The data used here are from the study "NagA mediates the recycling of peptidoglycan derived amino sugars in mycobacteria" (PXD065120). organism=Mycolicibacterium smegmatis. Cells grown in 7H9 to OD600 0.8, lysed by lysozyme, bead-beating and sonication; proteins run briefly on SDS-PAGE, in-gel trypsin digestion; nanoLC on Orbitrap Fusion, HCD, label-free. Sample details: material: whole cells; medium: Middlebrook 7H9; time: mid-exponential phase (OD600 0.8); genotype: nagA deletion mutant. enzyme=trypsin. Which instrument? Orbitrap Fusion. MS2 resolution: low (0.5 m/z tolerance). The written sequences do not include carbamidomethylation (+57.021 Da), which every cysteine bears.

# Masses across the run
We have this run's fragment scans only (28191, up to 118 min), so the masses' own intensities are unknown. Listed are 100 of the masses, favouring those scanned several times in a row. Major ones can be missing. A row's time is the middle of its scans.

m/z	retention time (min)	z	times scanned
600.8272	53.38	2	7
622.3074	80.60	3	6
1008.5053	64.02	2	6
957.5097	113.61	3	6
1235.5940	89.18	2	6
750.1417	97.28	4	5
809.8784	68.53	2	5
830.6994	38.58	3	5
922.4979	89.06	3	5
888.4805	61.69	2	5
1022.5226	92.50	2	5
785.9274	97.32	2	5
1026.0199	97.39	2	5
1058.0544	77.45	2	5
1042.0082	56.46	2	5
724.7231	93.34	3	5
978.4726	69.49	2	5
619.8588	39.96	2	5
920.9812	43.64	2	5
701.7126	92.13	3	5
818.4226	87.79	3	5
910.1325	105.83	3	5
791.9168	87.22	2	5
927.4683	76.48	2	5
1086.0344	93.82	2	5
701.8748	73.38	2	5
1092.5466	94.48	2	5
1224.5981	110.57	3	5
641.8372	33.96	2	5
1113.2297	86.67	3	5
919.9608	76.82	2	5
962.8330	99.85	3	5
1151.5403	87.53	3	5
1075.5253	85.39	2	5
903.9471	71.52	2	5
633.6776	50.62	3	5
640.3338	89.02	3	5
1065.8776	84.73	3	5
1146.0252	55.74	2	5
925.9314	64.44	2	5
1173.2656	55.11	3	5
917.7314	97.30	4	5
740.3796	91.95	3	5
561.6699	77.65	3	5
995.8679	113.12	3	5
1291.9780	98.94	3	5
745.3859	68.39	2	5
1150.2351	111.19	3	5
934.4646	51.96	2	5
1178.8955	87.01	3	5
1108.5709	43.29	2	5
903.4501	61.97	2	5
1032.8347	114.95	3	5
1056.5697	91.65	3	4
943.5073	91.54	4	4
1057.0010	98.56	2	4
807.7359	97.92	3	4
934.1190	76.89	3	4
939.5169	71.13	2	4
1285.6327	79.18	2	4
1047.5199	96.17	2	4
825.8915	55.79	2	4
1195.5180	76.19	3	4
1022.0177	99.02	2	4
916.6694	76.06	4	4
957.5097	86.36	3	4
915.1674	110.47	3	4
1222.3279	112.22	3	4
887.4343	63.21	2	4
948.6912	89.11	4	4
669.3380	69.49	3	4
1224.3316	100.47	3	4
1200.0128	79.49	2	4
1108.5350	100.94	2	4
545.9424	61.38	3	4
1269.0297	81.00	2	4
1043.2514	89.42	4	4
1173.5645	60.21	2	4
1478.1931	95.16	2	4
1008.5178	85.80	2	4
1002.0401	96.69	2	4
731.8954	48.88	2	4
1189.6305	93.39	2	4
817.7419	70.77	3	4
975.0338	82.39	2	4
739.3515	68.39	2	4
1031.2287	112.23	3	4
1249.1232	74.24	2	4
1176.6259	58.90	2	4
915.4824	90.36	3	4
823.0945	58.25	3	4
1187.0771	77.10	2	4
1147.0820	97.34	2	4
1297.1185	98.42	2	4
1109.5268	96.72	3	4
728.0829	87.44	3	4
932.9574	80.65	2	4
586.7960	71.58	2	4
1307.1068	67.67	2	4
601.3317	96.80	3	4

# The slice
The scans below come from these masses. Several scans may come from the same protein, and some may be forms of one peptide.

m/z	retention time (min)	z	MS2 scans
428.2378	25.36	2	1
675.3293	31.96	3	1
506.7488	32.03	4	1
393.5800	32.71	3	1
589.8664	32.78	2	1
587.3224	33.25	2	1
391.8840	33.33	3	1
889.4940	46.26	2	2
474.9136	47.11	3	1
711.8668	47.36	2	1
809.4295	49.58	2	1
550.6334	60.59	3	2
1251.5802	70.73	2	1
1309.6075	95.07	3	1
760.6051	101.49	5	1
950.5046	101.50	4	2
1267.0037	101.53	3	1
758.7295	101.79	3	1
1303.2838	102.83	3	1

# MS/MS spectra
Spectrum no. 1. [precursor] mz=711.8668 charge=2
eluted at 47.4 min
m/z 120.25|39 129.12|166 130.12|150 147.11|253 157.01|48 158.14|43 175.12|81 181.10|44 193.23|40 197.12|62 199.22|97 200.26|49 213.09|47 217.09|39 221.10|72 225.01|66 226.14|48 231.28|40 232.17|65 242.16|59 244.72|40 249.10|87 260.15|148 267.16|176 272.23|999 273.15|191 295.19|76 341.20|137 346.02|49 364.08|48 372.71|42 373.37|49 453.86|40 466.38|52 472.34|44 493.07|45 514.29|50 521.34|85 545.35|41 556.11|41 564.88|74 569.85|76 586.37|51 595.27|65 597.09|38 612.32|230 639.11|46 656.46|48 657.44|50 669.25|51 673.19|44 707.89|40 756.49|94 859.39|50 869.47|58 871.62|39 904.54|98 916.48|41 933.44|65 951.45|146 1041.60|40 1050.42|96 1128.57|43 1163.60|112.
Match: FFSHSDTEVLIK 99%
Labelled peaks: 147.11: y1, 267.16: a2, 129.12: y1-H2O, 260.15: y2, 951.45: b8, 1163.60: b10, 904.54: y8, 1050.42: b9, 521.34: y9++, 295.19: b2, 564.88: y10++, 933.44: b8-H2O, 242.16: y2-H2O, 373.37: y3, 472.34: y4, 1128.57: y10, 1041.60: y9

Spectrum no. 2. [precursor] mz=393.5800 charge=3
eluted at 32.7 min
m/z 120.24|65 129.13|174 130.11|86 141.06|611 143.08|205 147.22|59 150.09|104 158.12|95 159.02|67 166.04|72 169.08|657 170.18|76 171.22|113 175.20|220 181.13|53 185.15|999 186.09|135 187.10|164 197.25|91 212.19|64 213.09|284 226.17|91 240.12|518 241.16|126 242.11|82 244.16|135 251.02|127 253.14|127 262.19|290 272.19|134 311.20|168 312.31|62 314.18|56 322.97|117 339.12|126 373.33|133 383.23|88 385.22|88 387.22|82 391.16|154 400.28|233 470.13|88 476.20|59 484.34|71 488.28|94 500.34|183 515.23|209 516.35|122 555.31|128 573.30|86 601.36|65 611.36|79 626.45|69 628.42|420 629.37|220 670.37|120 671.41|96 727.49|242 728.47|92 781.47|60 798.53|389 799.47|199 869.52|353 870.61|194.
Match: VIPAAVIDRPK 99%
Labelled peaks: 185.15: a2, 628.42: y5, 798.53: y7, 869.52: y8, 213.09: b2, 727.49: y6, 400.28: y3, 629.37: y5 isotope, 515.23: y4, 799.47: y7 isotope, 870.61: y8 isotope, 129.13: y1-H2O, 244.16: y2, 728.47: y6 isotope, 226.17: y2-H2O, 383.23: y3-NH3, 611.36: y5-NH3, 781.47: y7-NH3, 147.22: y1

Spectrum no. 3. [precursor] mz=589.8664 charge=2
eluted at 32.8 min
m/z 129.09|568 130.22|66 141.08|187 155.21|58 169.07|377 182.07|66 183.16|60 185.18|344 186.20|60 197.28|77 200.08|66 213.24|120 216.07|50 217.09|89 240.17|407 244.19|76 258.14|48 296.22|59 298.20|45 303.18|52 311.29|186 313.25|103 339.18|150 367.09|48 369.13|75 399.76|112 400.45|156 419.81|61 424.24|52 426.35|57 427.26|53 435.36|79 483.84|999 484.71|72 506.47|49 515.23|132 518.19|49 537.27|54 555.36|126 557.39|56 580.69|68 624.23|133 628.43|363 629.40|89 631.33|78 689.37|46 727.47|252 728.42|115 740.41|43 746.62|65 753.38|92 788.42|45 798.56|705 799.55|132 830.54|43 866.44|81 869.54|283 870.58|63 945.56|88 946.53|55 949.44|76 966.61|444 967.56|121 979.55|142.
Same neutral mass as scan 2, in a different charge state and at about the same time. The peaks in common include scan 2's b2, y2, y3, y4, y5, y6, y7 and y8.
Match: VIPAAVIDRPK 99%
Labelled peaks: 483.84: y9++, 798.56: y7, 129.09: y1-H2O, 966.61: y9, 628.43: y5, 185.18: a2, 869.54: y8, 727.47: y6, 400.45: y3, 799.55: y7 isotope, 515.23: y4, 967.56: y9 isotope, 213.24: b2, 728.42: y6 isotope, 399.76: y7++, 629.40: y5 isotope, 244.19: y2, 870.58: y8 isotope

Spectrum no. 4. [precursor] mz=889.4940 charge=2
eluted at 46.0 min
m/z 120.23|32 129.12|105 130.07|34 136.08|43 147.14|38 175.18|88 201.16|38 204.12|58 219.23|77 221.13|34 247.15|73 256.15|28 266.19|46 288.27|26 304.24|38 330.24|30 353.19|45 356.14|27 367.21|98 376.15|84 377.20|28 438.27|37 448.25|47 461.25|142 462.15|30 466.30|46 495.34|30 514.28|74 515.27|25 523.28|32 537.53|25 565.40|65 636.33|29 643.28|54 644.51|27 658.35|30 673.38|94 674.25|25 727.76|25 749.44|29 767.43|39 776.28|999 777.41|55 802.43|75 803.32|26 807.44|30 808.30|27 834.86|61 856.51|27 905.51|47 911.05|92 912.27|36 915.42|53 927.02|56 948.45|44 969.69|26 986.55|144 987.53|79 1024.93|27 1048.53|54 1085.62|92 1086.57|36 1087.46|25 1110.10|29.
Match: KVPPASIVAIEPDGTQR 99%
Labelled peaks: 776.28: y15++, 986.55: y9, 461.25: y4, 673.38: y6, 1085.62: y10, 175.18: y1, 987.53: y9 isotope, 802.43: y7, 915.42: y8, 1086.57: y10 isotope, 462.15: y4 isotope, 803.32: y7 isotope, 674.25: y6 isotope

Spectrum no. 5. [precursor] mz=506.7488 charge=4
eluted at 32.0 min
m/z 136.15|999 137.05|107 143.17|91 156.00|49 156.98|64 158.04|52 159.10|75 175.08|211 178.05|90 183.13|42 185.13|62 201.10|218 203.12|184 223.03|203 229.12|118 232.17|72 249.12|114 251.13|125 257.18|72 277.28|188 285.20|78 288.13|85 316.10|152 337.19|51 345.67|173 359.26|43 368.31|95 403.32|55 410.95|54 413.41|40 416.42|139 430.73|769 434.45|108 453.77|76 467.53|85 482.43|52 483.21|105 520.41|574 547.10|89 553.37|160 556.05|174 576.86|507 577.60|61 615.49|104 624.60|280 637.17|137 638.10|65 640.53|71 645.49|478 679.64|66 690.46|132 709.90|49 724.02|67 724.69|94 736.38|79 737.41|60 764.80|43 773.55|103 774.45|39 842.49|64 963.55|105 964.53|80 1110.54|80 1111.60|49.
Match: YSDIVAQHFGTDHHQIR 99%
Labelled peaks: 136.15: imm Y, 624.60: y10++, 175.08: y1, 277.28: y4++, 556.05: y9++, 345.67: y5++, 553.37: y4, 416.42: y3, 690.46: y5, 251.13: b2, 963.55: y8, 483.21: y12+++, 773.55: y13++, 288.13: y2, 964.53: y8 isotope, 1110.54: y9, 736.38: b13++, 724.02: y12++, 403.32: y6++, 482.43: y8++, 1111.60: y9 isotope

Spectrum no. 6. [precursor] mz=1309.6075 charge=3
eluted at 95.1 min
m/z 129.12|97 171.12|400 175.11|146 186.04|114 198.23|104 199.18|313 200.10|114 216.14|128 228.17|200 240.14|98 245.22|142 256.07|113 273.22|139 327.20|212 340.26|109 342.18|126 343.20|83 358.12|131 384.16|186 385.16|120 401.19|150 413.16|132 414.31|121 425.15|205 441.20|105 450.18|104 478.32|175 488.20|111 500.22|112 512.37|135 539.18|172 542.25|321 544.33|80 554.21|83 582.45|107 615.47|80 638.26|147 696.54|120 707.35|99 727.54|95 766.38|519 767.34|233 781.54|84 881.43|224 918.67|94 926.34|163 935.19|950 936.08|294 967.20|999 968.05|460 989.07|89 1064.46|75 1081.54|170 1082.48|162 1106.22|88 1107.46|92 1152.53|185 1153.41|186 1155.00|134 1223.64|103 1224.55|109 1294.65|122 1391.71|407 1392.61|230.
Match: VVQSGQGADEVFAGYHWYPPM[Oxidation]AEPAAASLDGAVNSYR 90%
Labelled peaks: 967.20: y19++, 766.38: y7, 1391.71: y14, 171.12: a2, 199.18: b2, 767.34: y7 isotope, 1392.61: y14 isotope, 881.43: y8, 327.20: b3, 425.15: y3, 1152.53: y11, 539.18: y4, 1081.54: y10, 638.26: y5, 175.11: y1, 1294.65: y13, 696.54: y14++, 441.20: y8++, 1223.64: y12, 918.67: y18++, 989.07: b18-H2O++, 1064.46: y10-NH3

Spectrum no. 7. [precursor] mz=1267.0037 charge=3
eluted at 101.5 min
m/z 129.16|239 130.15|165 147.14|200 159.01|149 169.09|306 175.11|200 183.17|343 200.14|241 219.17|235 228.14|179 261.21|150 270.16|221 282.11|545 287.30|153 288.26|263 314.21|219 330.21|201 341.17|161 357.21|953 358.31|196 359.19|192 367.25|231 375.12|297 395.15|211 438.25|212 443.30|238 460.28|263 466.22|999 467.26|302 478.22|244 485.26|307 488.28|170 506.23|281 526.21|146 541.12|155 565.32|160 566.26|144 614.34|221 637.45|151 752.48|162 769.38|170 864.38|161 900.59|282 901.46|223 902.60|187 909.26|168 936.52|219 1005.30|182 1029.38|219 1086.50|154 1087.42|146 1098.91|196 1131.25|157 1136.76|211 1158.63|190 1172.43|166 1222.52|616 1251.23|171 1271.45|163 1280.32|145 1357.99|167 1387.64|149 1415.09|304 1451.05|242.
Match: FASSLPALLAGGGVDTGIDSVALHHYLTFHSVVPPPR 90%
Labelled peaks: 466.22: y4, 1222.52: y22++, 1415.09: y27++, 467.26: y4 isotope, 375.12: b4-H2O, 900.59: b9, 506.23: b5, 219.17: b2, 1029.38: y18++, 1136.76: y10, 175.11: y1, 1098.91: y32+++, 769.38: b8-H2O, 488.28: b5-H2O, 1357.99: y25++, 565.32: y5, 1086.50: y19++

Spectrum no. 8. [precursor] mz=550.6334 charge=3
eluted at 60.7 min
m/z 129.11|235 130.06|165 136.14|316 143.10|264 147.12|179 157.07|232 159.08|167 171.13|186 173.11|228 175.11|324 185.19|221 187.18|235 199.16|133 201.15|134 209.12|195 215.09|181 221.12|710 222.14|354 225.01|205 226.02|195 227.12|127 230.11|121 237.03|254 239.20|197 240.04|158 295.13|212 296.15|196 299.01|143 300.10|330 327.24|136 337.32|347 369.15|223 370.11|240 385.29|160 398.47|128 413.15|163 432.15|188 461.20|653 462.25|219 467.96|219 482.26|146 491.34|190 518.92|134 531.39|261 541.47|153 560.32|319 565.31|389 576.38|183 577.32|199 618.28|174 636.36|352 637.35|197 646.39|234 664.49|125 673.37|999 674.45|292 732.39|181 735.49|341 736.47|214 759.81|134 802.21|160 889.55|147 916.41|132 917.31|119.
Compared with scan 4, this peptide measures about 128.10 Da lighter. Shared peaks include scan 4's y1, y4, y6 and y7.
Match: VPPASIVAIEPDGTQR 99%
Labelled peaks: 673.37: y6, 461.20: y4, 565.31: b6, 636.36: a7, 337.32: y6++, 735.49: b8, 175.11: y1, 646.39: b7-H2O, 157.07: y1-H2O, 462.25: y4 isotope, 736.47: b8 isotope, 576.38: y5, 802.21: y7

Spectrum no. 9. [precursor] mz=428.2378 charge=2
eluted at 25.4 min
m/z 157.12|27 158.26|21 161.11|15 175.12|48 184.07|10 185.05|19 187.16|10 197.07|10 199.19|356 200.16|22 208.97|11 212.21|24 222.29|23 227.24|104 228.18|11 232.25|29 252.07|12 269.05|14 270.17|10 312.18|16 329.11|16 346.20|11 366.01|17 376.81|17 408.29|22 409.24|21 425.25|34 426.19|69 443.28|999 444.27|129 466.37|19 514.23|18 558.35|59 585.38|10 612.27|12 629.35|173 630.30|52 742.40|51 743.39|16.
Match: LLADPNGR 99%
Labelled peaks: 443.28: y4, 199.19: a2, 629.35: y6, 444.27: y4 isotope, 227.24: b2, 426.19: y4-NH3, 558.35: y5, 630.30: y6 isotope, 742.40: y7, 175.12: y1, 425.25: y4-H2O, 232.25: y2, 157.12: y1-H2O, 222.29: y4++, 743.39: y7 isotope

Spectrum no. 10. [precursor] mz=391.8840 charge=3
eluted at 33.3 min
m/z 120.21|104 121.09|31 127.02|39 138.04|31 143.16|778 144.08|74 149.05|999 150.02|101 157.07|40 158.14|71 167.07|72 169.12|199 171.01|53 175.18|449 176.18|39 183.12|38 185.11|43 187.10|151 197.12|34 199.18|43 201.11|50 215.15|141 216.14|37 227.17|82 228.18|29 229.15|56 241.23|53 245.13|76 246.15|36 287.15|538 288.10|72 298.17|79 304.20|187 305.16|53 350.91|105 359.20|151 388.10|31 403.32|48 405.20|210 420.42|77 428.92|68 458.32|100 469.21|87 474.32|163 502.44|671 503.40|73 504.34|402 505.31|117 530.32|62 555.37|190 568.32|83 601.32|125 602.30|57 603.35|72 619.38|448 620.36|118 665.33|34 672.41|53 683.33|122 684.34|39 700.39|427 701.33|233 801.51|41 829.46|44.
Match: GLFRPEAVER 99%
Labelled peaks: 143.16: a2, 502.44: y8++, 287.15: y2-NH3, 175.18: y1, 700.39: y6 or b6, 304.20: y2, 474.32: y4 or b4, 350.91: y6++ or b6++, 120.21: imm F, 603.35: y5, 158.14: y1-NH3, 428.92: y7++, 403.32: y3

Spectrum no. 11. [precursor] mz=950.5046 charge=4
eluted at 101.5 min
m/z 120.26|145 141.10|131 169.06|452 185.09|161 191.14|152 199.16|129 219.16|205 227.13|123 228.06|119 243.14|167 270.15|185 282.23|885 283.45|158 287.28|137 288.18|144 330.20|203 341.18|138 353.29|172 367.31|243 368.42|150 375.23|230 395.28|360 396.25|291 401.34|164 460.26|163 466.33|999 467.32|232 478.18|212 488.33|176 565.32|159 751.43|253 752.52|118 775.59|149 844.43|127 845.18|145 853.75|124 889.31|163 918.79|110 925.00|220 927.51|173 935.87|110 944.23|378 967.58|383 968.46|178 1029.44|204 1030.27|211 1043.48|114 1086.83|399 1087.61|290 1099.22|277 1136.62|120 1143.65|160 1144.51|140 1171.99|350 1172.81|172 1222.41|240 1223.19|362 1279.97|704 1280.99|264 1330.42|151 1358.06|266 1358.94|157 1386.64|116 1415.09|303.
The same neutral mass as scan 7, in a different charge state and at about the same time. Recurring here: that scan's y4, y5, y10, y18++, y19++, y22++, y25++ and y27++.
Match: FASSLPALLAGGGVDTGIDSVALHHYLTFHSVVPPPR 99%
Labelled peaks: 466.33: y4, 1279.97: y23++, 1086.83: y19++, 967.58: y28+++, 1171.99: y21++, 1415.09: y27++, 1358.06: y25++, 751.43: y7, 1222.41: y22++, 467.32: y4 isotope, 375.23: b4-H2O, 219.16: b2, 1029.44: y18++, 488.33: b5-H2O, 565.32: y5, 191.14: a2, 775.59: y13++ or y21-H2O+++, 120.26: imm F, 288.18: b3-H2O, 853.75: y23+++, 1136.62: y10, 752.52: y7 isotope, 1386.64: y26++

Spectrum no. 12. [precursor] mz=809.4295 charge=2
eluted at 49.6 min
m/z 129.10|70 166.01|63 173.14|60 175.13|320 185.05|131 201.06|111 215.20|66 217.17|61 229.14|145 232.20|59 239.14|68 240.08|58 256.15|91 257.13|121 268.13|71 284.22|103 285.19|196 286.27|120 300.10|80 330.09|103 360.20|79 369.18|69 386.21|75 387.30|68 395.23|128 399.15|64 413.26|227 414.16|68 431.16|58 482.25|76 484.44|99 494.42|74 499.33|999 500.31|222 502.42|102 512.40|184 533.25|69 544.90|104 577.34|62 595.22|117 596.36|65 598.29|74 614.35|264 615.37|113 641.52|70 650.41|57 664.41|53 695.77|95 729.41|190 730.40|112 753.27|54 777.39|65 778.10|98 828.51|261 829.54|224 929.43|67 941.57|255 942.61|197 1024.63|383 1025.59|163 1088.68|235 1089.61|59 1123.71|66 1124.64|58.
Match: LDTTVM[Oxidation]LVDDPVKR 99%
Labelled peaks: 499.33: y4, 175.13: y1, 614.35: y5, 828.51: y7, 941.57: y8, 1088.68: y9, 413.26: b4-H2O, 500.31: y4 isotope, 942.61: y8 isotope, 285.19: y2-H2O, 729.41: y6, 512.40: b5-H2O, 229.14: b2, 615.37: y5 isotope, 730.40: y6 isotope, 201.06: a2, 544.90: y9++, 330.09: b3, 482.25: y4-NH3, 1089.61: y9 isotope, 431.16: b4

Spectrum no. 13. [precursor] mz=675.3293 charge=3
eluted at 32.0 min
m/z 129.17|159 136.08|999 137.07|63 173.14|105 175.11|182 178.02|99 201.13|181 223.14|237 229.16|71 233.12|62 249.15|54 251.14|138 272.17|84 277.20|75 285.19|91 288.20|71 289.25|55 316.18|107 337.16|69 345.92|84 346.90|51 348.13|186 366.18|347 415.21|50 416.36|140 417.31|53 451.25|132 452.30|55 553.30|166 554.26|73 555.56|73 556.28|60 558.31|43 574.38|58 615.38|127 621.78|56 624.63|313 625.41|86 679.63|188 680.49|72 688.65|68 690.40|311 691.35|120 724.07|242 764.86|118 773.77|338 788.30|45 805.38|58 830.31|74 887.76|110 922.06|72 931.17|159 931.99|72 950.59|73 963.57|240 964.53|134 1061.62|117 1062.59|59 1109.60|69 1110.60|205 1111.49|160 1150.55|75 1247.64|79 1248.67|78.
The same neutral mass as scan 5, at another charge and at about the same time. The peaks in common include that scan's y4++, y5, y5++, y8, y9, y10++, y12++ and y13++.
Match: YSDIVAQHFGTDHHQIR 99%
Labelled peaks: 136.08: imm Y, 366.18: b3, 773.77: y13++, 624.63: y10++, 690.40: y5, 724.07: y12++, 963.57: y8, 223.14: a2, 1110.60: y9, 348.13: b3-H2O, 175.11: y1, 553.30: y4, 1111.49: y9 isotope, 931.17: y16++, 416.36: y3, 251.14: b2, 964.53: y8 isotope, 451.25: a4, 691.35: y5 isotope, 1061.62: b9, 887.76: y15++, 345.92: y5++, 1247.64: y10, 1248.67: y10 isotope, 277.20: y4++, 554.26: y4 isotope, 922.06: y16-H2O++, 288.20: y2, 688.65: y11++, 233.12: b2-H2O, 1062.59: b9 isotope, 417.31: y3 isotope

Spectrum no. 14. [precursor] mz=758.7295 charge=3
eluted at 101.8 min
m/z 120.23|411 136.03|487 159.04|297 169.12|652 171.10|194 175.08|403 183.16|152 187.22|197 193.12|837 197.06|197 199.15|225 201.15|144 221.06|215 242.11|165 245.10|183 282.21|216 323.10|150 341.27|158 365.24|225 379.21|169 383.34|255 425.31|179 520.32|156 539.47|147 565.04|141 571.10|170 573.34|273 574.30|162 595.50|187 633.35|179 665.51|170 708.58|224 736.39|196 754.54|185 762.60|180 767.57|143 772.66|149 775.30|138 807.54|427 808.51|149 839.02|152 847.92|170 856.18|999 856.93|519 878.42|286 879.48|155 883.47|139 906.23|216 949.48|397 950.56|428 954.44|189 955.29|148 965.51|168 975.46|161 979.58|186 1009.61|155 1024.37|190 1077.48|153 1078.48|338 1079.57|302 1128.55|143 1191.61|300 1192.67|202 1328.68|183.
Match: GYFPVPALTHLEGPYLNMVR 99%
Labelled peaks: 856.18: y15++, 193.12: a2, 136.03: imm Y, 807.54: y14++, 120.23: imm F, 175.08: y1, 949.48: y8, 1078.48: y9, 1191.61: y10, 878.42: b16++, 221.06: b2, 1192.67: y10 isotope, 954.44: y17++, 1328.68: y11, 633.35: a6, 571.10: y15+++

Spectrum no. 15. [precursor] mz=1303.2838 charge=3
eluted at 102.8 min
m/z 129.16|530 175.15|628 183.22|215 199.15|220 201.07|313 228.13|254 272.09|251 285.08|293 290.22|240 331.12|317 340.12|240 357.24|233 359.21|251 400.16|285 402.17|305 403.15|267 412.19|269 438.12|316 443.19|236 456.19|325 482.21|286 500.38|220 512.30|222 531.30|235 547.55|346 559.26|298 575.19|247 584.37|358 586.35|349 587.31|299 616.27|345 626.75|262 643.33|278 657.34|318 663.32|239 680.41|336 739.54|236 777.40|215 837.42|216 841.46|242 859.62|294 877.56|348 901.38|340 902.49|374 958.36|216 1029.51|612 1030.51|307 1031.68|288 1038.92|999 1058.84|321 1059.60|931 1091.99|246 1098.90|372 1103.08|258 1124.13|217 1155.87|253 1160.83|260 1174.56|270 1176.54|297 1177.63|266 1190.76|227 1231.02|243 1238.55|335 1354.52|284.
Match: DSAGVASLISDAYRVDGDPSGVFVTDHFGAPGAETGVDR 90%
Labelled peaks: 175.15: y1, 1029.51: y11, 901.38: y9 or b10, 1058.84: y21++, 657.34: y13++, 331.12: b4, 1030.51: y11 isotope, 1176.54: y12, 412.19: b5-H2O, 1177.63: y12 isotope, 272.09: y2-H2O, 290.22: y2

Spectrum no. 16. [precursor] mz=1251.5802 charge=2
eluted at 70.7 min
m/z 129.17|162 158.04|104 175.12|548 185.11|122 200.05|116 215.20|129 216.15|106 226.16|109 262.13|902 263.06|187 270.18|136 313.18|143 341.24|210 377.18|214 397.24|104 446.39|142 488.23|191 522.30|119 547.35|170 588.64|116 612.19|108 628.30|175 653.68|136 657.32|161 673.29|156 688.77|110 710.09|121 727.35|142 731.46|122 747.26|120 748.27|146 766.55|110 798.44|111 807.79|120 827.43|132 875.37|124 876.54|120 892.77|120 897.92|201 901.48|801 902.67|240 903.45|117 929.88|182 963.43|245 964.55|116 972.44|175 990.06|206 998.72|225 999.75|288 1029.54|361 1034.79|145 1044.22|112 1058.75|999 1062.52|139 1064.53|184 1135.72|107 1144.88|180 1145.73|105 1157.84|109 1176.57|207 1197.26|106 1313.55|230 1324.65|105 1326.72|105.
Compared with scan 15, the neutral mass is about 1405.68 Da lighter. The peaks in common include scan 15's y1, y11, y12, y13++ and y21++.
Match: VDGDPSGVFVTDHFGAPGAETGVDR 99%
Labelled peaks: 1058.75: y21++, 901.48: y9, 175.12: y1, 1029.54: y11, 902.67: y9 isotope, 1313.55: y13, 1176.57: y12, 972.44: y10, 628.30: b7, 547.35: y5, 657.32: y13++, 727.35: b8, 446.39: y4, 215.20: b2, 747.26: y7, 1326.72: b13

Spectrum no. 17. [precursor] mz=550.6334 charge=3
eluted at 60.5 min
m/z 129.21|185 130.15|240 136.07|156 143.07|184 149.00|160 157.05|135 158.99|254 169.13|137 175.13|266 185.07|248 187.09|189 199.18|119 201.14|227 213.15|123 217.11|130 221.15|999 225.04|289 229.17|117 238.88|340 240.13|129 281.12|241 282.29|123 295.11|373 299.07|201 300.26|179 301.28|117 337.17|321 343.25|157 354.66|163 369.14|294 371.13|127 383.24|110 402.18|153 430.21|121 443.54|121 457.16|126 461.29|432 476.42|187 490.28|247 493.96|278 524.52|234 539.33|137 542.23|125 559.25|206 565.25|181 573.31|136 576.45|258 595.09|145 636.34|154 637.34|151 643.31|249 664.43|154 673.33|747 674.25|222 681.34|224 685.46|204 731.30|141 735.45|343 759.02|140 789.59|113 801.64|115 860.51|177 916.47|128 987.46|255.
Same precursor as scan 8 and at about the same time. The peaks in common include scan 8's b6, b8, y1, y4, y6 and y6++.
Match: VPPASIVAIEPDGTQR 99%
Labelled peaks: 673.33: y6, 461.29: y4, 735.45: b8, 337.17: y6++, 493.96: y9++, 175.13: y1, 643.31: y12++, 674.25: y6 isotope, 559.25: y5-NH3, 565.25: b6, 664.43: b7, 169.13: a2

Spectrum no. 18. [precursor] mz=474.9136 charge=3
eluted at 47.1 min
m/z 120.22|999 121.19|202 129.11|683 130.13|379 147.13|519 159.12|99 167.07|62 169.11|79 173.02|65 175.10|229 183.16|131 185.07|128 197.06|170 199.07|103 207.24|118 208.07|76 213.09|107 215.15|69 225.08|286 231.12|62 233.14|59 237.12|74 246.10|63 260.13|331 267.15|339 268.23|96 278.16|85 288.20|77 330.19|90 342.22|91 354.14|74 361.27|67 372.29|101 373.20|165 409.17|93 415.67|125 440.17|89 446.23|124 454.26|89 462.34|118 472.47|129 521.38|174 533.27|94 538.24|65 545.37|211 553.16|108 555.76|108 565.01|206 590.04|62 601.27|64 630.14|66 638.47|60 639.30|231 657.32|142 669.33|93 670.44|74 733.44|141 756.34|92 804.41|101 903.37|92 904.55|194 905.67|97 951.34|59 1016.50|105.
Same neutral mass as scan 1, in a different charge state and at about the same time. Shared peaks include that scan's b8, y1, y2, y3, y4, y8, y9++ and y10++.
Match: FFSHSDTEVLIK 99%
Labelled peaks: 120.22: imm F, 129.11: y1-H2O, 147.13: y1, 267.15: a2, 260.13: y2, 639.30: b11++, 565.01: y10++, 904.55: y8, 521.38: y9++, 373.20: y3, 472.47: y4, 905.67: y8 isotope, 409.17: y7++, 454.26: y4-H2O, 354.14: a3, 361.27: b6++, 601.27: y5, 638.47: y11++, 951.34: b8

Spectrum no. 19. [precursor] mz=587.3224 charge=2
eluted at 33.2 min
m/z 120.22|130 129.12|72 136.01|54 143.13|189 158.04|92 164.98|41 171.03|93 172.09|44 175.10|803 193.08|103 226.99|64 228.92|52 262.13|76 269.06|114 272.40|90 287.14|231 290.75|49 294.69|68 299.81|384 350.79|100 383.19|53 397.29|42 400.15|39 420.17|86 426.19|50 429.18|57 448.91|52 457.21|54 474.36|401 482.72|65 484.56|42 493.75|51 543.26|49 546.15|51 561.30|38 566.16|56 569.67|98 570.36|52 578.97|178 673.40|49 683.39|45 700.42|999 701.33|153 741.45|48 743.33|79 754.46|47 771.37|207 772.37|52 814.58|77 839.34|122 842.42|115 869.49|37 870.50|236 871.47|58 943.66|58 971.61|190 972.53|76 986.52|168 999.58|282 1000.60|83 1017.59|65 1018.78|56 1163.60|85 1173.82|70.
Match: GLFRPEAVER 99%
Labelled peaks: 700.42: y6, 175.10: y1, 474.36: b4 or y4, 999.58: b9, 870.50: b8, 287.14: y2-NH3, 771.37: b7, 971.61: a9, 143.13: a2, 986.52: y8-NH3, 701.33: y6 isotope, 120.22: imm F, 350.79: y6++ or b6++, 171.03: b2, 158.04: y1-NH3, 1000.60: b9 isotope, 871.47: b8 isotope, 772.37: b7 isotope, 754.46: b7-NH3

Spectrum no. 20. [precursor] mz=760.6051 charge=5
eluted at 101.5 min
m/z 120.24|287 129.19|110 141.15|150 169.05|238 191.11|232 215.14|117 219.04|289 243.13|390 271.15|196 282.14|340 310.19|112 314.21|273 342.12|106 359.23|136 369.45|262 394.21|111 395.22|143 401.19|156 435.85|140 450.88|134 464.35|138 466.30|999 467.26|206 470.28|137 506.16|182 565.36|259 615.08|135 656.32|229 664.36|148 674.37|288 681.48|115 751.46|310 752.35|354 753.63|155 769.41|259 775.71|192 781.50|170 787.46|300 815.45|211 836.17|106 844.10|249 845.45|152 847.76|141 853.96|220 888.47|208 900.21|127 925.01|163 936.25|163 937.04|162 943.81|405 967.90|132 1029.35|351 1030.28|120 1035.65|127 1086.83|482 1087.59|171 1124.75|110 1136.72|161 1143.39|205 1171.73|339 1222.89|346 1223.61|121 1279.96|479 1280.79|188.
The same neutral mass as scan 7, at another charge and at about the same time. Recurring here: that scan's b2, y4, y5, y10, y18++ and y19++.
Match: FASSLPALLAGGGVDTGIDSVALHHYLTFHSVVPPPR 99%
Labelled peaks: 466.30: y4, 1086.83: y19++, 1279.96: y23++, 943.81: y27+++, 1029.35: y18++, 1171.73: y21++, 751.46: y7, 787.46: b8, 219.04: b2, 674.37: b7, 565.36: y5, 769.41: b8-H2O, 844.10: y14++, 191.11: a2, 656.32: b7-H2O, 815.45: y22+++, 888.47: y8, 467.26: y4 isotope, 1143.39: y20++, 936.25: y16++, 1136.72: y10, 664.36: y6, 1035.65: y9, 1223.61: b14-H2O

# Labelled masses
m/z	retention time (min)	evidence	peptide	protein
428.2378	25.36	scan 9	LLADPNGR	asparagine synthase (glutamine-hydrolyzing) (I7FBU9)
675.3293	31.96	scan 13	YSDIVAQHFGTDHHQIR	asparagine synthase (glutamine-hydrolyzing) (I7FBU9)
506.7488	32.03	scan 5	YSDIVAQHFGTDHHQIR	asparagine synthase (glutamine-hydrolyzing) (I7FBU9)
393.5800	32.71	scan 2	VIPAAVIDRPK	asparagine synthase (glutamine-hydrolyzing) (I7FBU9)
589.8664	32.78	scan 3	VIPAAVIDRPK	asparagine synthase (glutamine-hydrolyzing) (I7FBU9)
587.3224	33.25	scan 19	GLFRPEAVER	asparagine synthase (glutamine-hydrolyzing) (I7FBU9)
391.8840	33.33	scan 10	GLFRPEAVER	asparagine synthase (glutamine-hydrolyzing) (I7FBU9)
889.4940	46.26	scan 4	KVPPASIVAIEPDGTQR	asparagine synthase (glutamine-hydrolyzing) (I7FBU9)
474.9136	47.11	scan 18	FFSHSDTEVLIK	asparagine synthase (glutamine-hydrolyzing) (I7FBU9)
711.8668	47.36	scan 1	FFSHSDTEVLIK	asparagine synthase (glutamine-hydrolyzing) (I7FBU9)
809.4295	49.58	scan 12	LDTTVM[Oxidation]LVDDPVKR	asparagine synthase (glutamine-hydrolyzing) (I7FBU9)
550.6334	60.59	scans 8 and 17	VPPASIVAIEPDGTQR	asparagine synthase (glutamine-hydrolyzing) (I7FBU9)
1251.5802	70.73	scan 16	VDGDPSGVFVTDHFGAPGAETGVDR	asparagine synthase (glutamine-hydrolyzing) (I7FBU9)
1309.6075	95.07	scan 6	VVQSGQGADEVFAGYHWYPPM[Oxidation]AEPAAASLDGAVNSYR	asparagine synthase (glutamine-hydrolyzing) (I7FBU9)
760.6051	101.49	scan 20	FASSLPALLAGGGVDTGIDSVALHHYLTFHSVVPPPR	asparagine synthase (glutamine-hydrolyzing) (I7FBU9)
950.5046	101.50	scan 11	FASSLPALLAGGGVDTGIDSVALHHYLTFHSVVPPPR	asparagine synthase (glutamine-hydrolyzing) (I7FBU9)
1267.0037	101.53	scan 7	FASSLPALLAGGGVDTGIDSVALHHYLTFHSVVPPPR	asparagine synthase (glutamine-hydrolyzing) (I7FBU9)
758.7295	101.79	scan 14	GYFPVPALTHLEGPYLNMVR	asparagine synthase (glutamine-hydrolyzing) (I7FBU9)
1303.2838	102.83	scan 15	DSAGVASLISDAYRVDGDPSGVFVTDHFGAPGAETGVDR	asparagine synthase (glutamine-hydrolyzing) (I7FBU9)

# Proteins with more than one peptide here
- Scans 1, 2, 3, 4, 5, 6, 7, 8, 9, 10, 11, 12, 13, 14, 15, 16, 17, 18, 19 and 20: 13 peptides of asparagine synthase (glutamine-hydrolyzing) (MSMEI_2532, I7FBU9). These scans cover residues 95-106, 158-194, 202-218, 308-324, 366-402, 409-447, 451-464, 513-543 and 555-572 of its 601 residues.